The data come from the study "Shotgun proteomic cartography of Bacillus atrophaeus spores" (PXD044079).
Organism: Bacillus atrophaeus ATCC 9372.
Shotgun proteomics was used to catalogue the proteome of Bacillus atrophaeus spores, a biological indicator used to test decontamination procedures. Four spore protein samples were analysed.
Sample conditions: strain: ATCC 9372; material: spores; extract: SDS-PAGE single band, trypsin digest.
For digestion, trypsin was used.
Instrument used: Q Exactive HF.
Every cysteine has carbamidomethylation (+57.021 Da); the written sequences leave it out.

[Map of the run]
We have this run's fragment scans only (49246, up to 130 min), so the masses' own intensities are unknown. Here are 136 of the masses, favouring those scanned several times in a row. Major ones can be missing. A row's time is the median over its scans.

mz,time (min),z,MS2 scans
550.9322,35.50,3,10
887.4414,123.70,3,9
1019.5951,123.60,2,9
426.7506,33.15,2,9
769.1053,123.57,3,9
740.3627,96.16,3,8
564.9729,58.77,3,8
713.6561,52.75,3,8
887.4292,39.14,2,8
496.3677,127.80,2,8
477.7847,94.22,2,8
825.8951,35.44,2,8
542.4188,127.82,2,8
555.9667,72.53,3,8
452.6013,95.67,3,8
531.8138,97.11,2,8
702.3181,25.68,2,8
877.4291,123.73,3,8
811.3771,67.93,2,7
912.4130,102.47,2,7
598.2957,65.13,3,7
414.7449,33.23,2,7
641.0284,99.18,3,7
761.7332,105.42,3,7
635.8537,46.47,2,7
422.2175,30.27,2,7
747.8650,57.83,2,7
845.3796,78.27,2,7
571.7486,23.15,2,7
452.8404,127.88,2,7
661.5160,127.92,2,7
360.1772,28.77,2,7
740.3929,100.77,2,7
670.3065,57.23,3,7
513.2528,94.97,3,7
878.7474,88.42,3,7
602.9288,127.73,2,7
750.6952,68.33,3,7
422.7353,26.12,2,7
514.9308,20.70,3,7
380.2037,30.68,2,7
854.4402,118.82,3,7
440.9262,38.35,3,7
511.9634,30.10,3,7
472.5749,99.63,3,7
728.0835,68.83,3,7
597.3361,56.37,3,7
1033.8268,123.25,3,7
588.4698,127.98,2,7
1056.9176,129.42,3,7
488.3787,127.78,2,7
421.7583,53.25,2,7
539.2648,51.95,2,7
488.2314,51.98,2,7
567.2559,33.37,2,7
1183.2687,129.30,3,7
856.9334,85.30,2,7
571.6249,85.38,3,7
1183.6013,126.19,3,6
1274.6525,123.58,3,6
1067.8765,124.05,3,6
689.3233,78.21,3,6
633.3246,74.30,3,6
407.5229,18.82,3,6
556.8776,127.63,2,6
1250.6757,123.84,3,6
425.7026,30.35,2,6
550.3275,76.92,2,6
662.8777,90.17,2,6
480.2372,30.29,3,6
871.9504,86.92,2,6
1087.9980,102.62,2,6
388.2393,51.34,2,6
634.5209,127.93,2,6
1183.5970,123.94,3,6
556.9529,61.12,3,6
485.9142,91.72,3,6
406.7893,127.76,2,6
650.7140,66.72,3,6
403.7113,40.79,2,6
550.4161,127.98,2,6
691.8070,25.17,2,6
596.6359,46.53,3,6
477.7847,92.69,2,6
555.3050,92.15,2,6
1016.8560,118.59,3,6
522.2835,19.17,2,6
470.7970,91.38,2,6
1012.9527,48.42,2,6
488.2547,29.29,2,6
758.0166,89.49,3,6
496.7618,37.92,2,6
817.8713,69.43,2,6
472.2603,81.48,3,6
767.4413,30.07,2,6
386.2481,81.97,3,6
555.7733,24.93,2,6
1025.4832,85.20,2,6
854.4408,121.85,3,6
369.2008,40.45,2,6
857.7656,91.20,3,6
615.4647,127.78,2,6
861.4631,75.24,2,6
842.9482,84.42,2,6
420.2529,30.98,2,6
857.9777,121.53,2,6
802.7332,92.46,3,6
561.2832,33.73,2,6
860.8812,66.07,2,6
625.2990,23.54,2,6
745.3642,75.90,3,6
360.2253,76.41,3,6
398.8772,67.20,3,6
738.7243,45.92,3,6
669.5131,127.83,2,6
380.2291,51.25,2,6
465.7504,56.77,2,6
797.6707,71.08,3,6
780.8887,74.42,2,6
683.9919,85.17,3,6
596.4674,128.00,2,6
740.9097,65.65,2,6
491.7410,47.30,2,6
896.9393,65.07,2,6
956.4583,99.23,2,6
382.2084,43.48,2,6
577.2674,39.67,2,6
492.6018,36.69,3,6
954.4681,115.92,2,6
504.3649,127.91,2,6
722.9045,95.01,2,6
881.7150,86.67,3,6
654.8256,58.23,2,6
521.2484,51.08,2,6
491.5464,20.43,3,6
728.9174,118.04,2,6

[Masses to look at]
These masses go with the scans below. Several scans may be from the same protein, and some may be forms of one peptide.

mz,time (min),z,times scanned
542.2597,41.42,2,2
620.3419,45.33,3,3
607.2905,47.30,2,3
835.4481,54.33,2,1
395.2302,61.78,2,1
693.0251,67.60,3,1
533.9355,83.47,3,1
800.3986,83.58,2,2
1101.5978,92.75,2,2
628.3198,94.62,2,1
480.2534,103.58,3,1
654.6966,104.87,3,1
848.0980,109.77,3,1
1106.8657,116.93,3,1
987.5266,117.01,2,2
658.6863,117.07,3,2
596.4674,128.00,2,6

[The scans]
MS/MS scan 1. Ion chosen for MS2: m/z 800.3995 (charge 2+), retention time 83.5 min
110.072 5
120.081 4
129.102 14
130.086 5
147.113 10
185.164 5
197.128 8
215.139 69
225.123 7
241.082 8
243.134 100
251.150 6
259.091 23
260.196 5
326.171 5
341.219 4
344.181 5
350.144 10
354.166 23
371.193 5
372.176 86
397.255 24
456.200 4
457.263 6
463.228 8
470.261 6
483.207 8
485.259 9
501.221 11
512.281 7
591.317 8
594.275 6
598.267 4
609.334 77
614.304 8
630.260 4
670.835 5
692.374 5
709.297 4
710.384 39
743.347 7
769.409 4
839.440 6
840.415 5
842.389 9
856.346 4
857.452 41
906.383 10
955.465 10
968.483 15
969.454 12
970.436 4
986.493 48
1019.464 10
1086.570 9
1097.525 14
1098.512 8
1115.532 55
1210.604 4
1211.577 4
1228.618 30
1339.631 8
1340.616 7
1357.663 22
Peak annotations: y(1) +K at 147.113, y(2) +I at 260.196, y(3) +H at 397.255, y(4) +D at 512.281, y(5) +P at 609.334, y(6) +T at 710.384, y(7) +F at 857.452, y(8) +E at 986.493, y(9) +E at 1115.532, y(10) +L at 1228.618, y(11) +E at 1357.663, b(2) +LE at 243.134, b(3) +E at 372.176, b(4) +L at 485.259, b(5) +E at 614.304, b(6) +E at 743.347, y(1)-H2O at 129.102, y(1)-NH3 at 130.086, y(6)-H2O at 692.374, y(7)-H2O at 839.440, y(7)-NH3 at 840.415, y(8)-H2O at 968.483, y(9)-H2O at 1097.525, y(9)-NH3 at 1098.512, y(10)-H2O at 1210.604, b(2)-H2O at 225.123, b(3)-H2O at 354.166, a(2) at 215.139, a(3) at 344.181, a(4) at 457.263, internal-EE-H2O at 241.082, internal-HI at 251.150, internal-EE at 259.091, internal-PDH at 350.144, internal-PDHI at 463.228, internal-EELE at 501.221, Imm-H at 110.072, Imm-F at 120.081
Assignment: LEELEEFTPDHIK (0.99)
From: Glutamate--tRNA ligase (gltX, A0ABN3ZL38)

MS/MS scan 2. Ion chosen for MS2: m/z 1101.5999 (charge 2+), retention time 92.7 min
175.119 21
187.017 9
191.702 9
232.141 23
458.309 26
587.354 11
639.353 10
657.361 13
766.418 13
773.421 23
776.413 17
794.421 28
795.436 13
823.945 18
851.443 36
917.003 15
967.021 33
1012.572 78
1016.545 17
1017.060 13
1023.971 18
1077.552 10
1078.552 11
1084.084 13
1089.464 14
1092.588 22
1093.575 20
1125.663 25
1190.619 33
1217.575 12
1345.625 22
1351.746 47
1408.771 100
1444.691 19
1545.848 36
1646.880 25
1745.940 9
Peak annotations: y(1) +R at 175.119, y(2) +G at 232.141, y(4) +LI at 458.309, y(5) +E at 587.354, y(9) at 1012.572, y(10) +L at 1125.663, y(12) +PE at 1351.746, y(13) +G at 1408.771, y(14) +H at 1545.848, y(14)++ at 773.421, y(15) +T at 1646.880, y(15)++ at 823.945, y(18)++ +TGQ at 967.021, y(19)++ +V at 1016.545, b(7) at 657.361, b(8) +H at 794.421, b(9) +G at 851.443, b(11) +PE at 1077.552, b(12) +L at 1190.619, b(7)-H2O at 639.353, b(8)-H2O at 776.413, a(8) at 766.418, precursor-H2O++ at 1092.588, b(11) 13C at 1078.552
Assignment: VAVTGQTHGPELPQSIELIGR (0.99)
From: Glutamate--tRNA ligase (gltX, A0ABN3ZL38)

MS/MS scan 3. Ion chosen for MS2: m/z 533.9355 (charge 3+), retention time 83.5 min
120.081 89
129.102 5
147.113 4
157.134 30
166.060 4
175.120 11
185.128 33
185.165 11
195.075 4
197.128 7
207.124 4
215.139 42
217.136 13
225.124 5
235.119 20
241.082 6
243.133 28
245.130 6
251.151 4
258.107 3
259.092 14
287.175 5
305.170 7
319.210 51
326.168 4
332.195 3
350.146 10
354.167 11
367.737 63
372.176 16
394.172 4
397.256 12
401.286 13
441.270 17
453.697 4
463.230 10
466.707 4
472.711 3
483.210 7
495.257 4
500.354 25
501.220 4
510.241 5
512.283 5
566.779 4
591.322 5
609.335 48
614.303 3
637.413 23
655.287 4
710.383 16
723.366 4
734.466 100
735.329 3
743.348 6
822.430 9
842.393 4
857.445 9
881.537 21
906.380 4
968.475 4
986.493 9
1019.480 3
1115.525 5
Same neutral mass as scan 1, in a different charge state and at about the same time. Shared peaks include that scan's b(6), y(1), y(3), y(4), y(5), y(6), y(7) and y(8).
Peak annotations: y(1) +K at 147.113, y(3) +HI at 397.256, y(4) +D at 512.283, y(5) +P at 609.335, y(5)++ at 305.170, y(6) +T at 710.383, y(7) +F at 857.445, y(8) +E at 986.493, b(2) +LE at 243.133, b(3) +E at 372.176, b(5) +LE at 614.303, b(6) +E at 743.348, y(1)-H2O at 129.102, y(4)-NH3 at 495.257, y(5)-H2O at 591.322, y(8)-H2O at 968.475, b(2)-H2O at 225.124, b(3)-H2O at 354.167, a(2) at 215.139, internal-PDH at 350.146, internal-PDHI at 463.230, internal-EELE at 501.220, Imm-F at 120.081
Assignment: LEELEEFTPDHIK (0.99)
From: Glutamate--tRNA ligase (gltX, A0ABN3ZL38)

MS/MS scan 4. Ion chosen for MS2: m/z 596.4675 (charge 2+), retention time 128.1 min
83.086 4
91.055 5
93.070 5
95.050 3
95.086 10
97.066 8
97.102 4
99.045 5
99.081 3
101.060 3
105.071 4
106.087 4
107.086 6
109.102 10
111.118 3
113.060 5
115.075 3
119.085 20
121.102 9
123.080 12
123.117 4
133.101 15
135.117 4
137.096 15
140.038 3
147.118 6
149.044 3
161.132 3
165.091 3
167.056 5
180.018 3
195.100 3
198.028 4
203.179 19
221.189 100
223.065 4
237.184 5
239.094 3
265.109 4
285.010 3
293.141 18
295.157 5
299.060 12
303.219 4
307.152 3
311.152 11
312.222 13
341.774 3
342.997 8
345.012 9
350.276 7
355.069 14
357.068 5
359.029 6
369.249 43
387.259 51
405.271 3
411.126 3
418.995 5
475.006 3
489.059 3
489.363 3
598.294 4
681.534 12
Peak annotations: nothing assigned
Assignment: unassigned

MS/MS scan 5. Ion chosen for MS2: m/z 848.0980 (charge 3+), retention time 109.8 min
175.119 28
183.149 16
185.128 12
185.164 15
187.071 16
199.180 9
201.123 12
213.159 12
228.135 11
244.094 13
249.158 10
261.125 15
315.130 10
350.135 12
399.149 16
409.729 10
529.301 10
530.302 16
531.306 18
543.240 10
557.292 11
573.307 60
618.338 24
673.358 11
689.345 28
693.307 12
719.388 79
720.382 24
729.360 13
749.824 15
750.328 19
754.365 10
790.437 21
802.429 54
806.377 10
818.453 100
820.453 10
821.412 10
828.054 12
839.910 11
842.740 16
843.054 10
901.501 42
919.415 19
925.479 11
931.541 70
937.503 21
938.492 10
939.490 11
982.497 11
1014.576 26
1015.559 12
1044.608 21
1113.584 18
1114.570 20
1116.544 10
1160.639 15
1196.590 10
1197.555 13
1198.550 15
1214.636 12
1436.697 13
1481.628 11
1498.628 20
Peak annotations: y(1) +R at 175.119, y(4) +PMK at 531.306, y(5) +S at 618.338, y(6) +T at 719.388, y(7) +V at 818.453, y(7)++ at 409.729, y(8) +I at 931.541, y(9) +I at 1044.608, y(11)++ +WD at 673.358, y(15)++ at 925.479, b(6) at 693.307, b(7) +K at 821.412, b(10) +DFN at 1197.555, b(12) +WD at 1498.628, b(12)++ at 749.824, b(13)++ +I at 806.377, b(4)-H2O at 399.149, b(8)-NH3 at 919.415, b(12)-NH3 at 1481.628, internal-IV-CO at 185.164, internal-GE at 187.071, internal-VT at 201.123, internal-IV at 213.159, internal-GEY at 350.135, b(12)++ 13C at 750.328, b(10) 13C at 1198.550
Assignment: ETGEYLKDFNWDIIVTSPMKR (0.90)
From: Phosphatase (BATR1942_02790, A0ABN3Z8K2)

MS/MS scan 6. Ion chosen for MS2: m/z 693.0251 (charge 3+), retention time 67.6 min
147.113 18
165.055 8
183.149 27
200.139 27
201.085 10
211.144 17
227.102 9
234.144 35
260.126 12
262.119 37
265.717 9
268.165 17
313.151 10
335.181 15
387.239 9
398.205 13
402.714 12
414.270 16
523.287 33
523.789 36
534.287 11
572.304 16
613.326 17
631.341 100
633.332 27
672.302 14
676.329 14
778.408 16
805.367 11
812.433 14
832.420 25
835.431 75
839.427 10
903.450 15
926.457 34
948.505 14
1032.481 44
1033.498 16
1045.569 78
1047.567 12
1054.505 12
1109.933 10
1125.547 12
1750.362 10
Peak annotations: y(1) +K at 147.113, y(2) +S at 234.144, y(5) +GKD at 534.287, y(6) +P at 631.341, y(7) +F at 778.408, y(8) +G at 835.431, y(9) +L at 948.505, y(10) +P at 1045.569, y(10)++ at 523.287, b(5) at 572.304, b(6)++ +P at 335.181, b(7) +Y at 832.420, b(8) +A at 903.450, y(6)-H2O at 613.326, a(2) at 200.139, internal-PL-CO at 183.149, internal-AE at 201.085, internal-PL at 211.144, internal-EP at 227.102, internal-PLG at 268.165, internal-PGKD at 398.205, y(10)++ 13C at 523.789
Assignment: NLKDTPYAEPLGFPGKDSK (0.99)
From: YhdL (BATR1942_02375, A0ABN3ZB98)
Probably co-isolated: TGTAQSFYDGPIK (2+), giving b(3) at 260.126, y(4) at 414.270, y(7) at 839.427, y(8) at 926.457

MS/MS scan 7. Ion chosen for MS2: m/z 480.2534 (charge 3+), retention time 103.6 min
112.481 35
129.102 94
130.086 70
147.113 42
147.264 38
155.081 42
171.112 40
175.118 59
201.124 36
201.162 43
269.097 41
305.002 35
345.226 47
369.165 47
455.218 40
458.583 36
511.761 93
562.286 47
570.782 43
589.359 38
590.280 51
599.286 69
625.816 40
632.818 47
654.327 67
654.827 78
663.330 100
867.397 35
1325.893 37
Peak annotations: nothing assigned
Assignment: unassigned

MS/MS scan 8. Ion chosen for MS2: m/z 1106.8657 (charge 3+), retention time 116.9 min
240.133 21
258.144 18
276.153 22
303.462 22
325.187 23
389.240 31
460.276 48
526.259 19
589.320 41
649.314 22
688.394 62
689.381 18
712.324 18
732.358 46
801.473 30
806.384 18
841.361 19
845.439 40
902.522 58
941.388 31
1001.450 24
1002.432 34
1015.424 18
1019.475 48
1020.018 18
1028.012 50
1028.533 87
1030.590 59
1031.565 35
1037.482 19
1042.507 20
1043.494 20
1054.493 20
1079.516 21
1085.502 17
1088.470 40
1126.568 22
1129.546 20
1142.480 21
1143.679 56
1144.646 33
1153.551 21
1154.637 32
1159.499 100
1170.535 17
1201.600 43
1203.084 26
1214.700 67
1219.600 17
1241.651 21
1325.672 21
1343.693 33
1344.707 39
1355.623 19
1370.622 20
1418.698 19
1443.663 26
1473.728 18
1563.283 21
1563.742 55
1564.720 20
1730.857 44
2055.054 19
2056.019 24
Peak annotations: nothing assigned
Assignment: unknown

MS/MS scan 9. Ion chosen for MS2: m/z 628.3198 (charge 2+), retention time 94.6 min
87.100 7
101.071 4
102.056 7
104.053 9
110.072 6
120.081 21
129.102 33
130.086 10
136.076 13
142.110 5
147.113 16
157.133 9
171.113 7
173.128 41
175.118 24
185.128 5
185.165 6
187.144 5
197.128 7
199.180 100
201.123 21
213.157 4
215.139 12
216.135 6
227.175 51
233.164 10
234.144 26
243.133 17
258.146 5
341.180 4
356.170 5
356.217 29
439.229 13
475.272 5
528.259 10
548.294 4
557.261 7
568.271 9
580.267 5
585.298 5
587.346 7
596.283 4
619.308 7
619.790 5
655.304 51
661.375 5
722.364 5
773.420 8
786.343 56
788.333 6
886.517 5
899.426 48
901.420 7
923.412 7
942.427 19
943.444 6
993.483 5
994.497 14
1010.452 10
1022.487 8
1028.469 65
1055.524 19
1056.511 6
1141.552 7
Peak annotations: nothing assigned
Assignment: unidentified
Seems to contain ions of: LLELMSETYR (2+), giving y(1) at 175.118, b(2) at 227.175, b(3) at 356.217, y(3) at 439.229, y(4) at 568.271, y(5) at 655.304, y(6) at 786.343, y(7) at 899.426, y(8) at 1028.469, y(9) at 1141.552

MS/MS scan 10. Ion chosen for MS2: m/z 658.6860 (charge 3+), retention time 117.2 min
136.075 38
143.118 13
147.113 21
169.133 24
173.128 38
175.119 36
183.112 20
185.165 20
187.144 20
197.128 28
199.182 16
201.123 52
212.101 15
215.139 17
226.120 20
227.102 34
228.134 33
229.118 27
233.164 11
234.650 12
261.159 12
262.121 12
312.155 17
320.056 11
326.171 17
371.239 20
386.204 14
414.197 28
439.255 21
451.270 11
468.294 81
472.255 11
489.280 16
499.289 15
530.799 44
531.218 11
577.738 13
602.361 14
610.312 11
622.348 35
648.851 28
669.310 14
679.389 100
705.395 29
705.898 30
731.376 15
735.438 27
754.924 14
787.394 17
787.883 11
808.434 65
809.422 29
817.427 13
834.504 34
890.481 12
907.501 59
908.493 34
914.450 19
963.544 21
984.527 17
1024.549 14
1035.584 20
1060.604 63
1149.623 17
Peak annotations: y(1) +K at 147.113, y(6) at 622.348, y(7) +L at 735.438, y(8) +V at 834.504, y(9) +E at 963.544, y(10) +P at 1060.604, y(10)++ at 530.799, b(2) +TV at 201.123, b(8) at 914.450, b(2)-H2O at 183.112, b(6)-H2O at 669.310, a(2) at 173.128, internal-VPE at 326.171, internal-PEVL at 439.255
Assignment: TVLDEEQVPEVLSVFAAK (0.90)
From: Glutamate--tRNA ligase (gltX, A0ABN3ZL38)

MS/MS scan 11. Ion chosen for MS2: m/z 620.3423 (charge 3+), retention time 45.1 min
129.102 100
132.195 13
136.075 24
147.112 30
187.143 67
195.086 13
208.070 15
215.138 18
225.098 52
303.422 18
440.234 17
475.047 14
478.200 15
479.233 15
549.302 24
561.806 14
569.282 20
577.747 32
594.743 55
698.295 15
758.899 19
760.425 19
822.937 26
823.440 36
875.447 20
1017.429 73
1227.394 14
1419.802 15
Peak annotations: nothing assigned
Assignment: unknown

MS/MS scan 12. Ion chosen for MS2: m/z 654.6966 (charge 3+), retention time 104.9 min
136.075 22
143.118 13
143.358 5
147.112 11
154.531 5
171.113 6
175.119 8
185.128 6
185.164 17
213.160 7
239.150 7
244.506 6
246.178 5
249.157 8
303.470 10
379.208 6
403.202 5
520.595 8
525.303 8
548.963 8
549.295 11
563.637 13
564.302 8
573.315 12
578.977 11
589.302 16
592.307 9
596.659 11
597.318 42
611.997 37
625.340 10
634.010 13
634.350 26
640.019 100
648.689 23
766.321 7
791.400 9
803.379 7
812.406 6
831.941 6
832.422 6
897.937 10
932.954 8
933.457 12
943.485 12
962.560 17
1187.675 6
Peak annotations: nothing assigned
Assignment: unidentified

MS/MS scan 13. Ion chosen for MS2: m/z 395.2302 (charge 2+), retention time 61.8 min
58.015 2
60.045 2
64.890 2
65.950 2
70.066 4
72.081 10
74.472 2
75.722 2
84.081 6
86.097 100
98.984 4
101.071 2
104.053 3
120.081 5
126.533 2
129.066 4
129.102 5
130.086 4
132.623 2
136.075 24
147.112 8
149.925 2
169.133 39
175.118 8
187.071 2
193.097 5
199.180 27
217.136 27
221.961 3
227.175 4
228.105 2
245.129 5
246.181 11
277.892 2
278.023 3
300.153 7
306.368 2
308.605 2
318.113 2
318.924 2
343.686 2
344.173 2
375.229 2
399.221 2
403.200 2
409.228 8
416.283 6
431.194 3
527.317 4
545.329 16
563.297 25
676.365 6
Peak annotations: y(1) +K at 147.112, y(2) +V at 246.181, y(4) +GL at 416.283, y(5) +E at 545.329, y(6) +M at 676.365, b(2) +LM at 245.129, b(4) +EG at 431.194, y(1)-H2O at 129.102, y(1)-NH3 at 130.086, y(5)-H2O at 527.317, a(2) at 217.136, a(4) at 403.200, internal-EG at 187.071, internal-EGL at 300.153, internal-MEG at 318.113, internal-EGLV at 399.221, Imm-V at 72.081, Imm-K-NH3 at 84.081, Imm-L/I at 86.097, Imm-M at 104.053
Assignment: LMEGLVK (0.99)
From: Phosphatase (BATR1942_02790, A0ABN3Z8K2)

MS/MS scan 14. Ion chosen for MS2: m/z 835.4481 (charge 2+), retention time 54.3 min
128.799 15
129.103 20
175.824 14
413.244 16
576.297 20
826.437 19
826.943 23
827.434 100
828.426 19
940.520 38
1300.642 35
Peak annotations: y(8) at 827.434, y(13) at 1300.642, b(9) at 940.520, precursor-H2O++ at 826.437, precursor-NH3++ at 826.943
Assignment: KLQGSTDIPLNAAGER (0.60) or another sequence or form (0.40)
From: Phosphatase (BATR1942_02790, A0ABN3Z8K2), if the peptide is right

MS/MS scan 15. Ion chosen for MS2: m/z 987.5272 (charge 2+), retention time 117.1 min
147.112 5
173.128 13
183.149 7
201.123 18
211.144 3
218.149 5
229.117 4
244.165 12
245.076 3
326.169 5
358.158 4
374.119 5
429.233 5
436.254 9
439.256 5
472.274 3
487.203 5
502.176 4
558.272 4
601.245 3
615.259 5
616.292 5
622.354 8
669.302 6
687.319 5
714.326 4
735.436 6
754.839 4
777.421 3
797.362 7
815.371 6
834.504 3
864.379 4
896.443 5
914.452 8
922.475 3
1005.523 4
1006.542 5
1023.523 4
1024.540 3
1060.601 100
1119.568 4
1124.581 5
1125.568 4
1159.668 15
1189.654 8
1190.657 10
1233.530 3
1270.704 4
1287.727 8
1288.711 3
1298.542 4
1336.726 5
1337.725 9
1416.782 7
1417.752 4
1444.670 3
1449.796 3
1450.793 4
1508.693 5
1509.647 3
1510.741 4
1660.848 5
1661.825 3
Same neutral mass as scan 10, in a different charge state and at about the same time. The peaks in common include scan 10's b(2), b(8), y(1), y(6), y(7), y(8) and y(10).
Peak annotations: y(1) +K at 147.112, y(2) +A at 218.149, y(4) +FA at 436.254, y(6) +SV at 622.354, y(7) +L at 735.436, y(8) +V at 834.504, y(10) +PE at 1060.601, y(11) +V at 1159.668, y(12) +Q at 1287.727, y(13) +E at 1416.782, y(15) +DE at 1660.848, b(2) +TV at 201.123, b(4) +LD at 429.233, b(5) +E at 558.272, b(6) +E at 687.319, b(7) +Q at 815.371, b(8) +V at 914.452, y(12)-NH3 at 1270.704, b(6)-H2O at 669.302, b(7)-H2O at 797.362, b(8)-H2O at 896.443, a(2) at 173.128, internal-LD at 229.117, internal-DE at 245.076, internal-VPE at 326.169, internal-LDE at 358.158, internal-DEE at 374.119, internal-PEVL at 439.256, internal-LDEE at 487.203, internal-DEEQ at 502.176
Assignment: TVLDEEQVPEVLSVFAAK (0.99)
From: Glutamate--tRNA ligase (gltX, A0ABN3ZL38)

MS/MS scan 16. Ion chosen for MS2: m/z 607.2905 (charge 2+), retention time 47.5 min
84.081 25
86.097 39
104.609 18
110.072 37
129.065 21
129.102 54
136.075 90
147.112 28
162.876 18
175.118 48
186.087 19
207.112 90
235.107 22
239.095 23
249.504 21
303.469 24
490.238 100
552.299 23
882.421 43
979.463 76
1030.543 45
Peak annotations: y(1) +K at 147.112, y(4) +IYE at 552.299, y(7) +SNE at 882.421, y(8) +P at 979.463, y(8)++ at 490.238, b(2) +AY at 235.107, y(1)-H2O at 129.102, a(2) at 207.112, Imm-K-NH3 at 84.081, Imm-L/I at 86.097, Imm-Y at 136.075
Assignment: AYPSNEIYEK (0.90)
From: YhdL (BATR1942_02375, A0ABN3ZB98)

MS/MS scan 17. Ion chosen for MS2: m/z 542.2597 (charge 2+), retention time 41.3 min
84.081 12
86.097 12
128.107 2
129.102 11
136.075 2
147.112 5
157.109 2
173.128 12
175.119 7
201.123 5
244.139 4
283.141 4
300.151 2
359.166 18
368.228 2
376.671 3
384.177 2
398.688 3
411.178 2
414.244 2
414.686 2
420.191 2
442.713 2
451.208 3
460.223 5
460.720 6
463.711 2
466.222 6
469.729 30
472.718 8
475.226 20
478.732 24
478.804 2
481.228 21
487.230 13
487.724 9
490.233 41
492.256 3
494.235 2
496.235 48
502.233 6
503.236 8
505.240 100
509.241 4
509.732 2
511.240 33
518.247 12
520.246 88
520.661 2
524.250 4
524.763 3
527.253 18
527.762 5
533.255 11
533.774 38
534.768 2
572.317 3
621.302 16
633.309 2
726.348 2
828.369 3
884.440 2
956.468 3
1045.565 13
Peak annotations: nothing assigned
Assignment: not identified

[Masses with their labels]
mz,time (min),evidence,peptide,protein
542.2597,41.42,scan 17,unknown,-
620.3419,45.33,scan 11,unknown,-
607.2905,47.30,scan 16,AYPSNEIYEK,YhdL (A0ABN3ZB98)
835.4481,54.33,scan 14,KLQGSTDIPLNAAGER (uncertain),"Phosphatase (A0ABN3Z8K2), if the peptide is right"
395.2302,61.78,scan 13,LMEGLVK,Phosphatase (A0ABN3Z8K2)
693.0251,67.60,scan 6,NLKDTPYAEPLGFPGKDSK,YhdL (A0ABN3ZB98)
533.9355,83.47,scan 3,LEELEEFTPDHIK,gltX
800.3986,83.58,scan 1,LEELEEFTPDHIK,gltX
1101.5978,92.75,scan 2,VAVTGQTHGPELPQSIELIGR,gltX
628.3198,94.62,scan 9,unknown,-
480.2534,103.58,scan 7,unknown,-
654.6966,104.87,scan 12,unknown,-
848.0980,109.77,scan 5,ETGEYLKDFNWDIIVTSPMKR,Phosphatase (A0ABN3Z8K2)
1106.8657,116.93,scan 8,unknown,-
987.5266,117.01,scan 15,TVLDEEQVPEVLSVFAAK,gltX
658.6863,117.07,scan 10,TVLDEEQVPEVLSVFAAK,gltX
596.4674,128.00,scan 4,unknown,-

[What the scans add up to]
- Scans 1, 2, 3, 10 and 15: 3 peptides of Glutamate--tRNA ligase (gltX, A0ABN3ZL38). These scans cover residues 400-430 and 453-473 of its 483 residues.
- Scans 5 and 13: 2 peptides of Phosphatase (BATR1942_02790, A0ABN3Z8K2). These scans cover residues 38-58 and 118-124 of its 192 residues. Scan 14 may belong here too.
- Scans 6 and 16: 2 peptides of YhdL (BATR1942_02375, A0ABN3ZB98). These scans cover residues 223-232 and 250-268 of its 357 residues.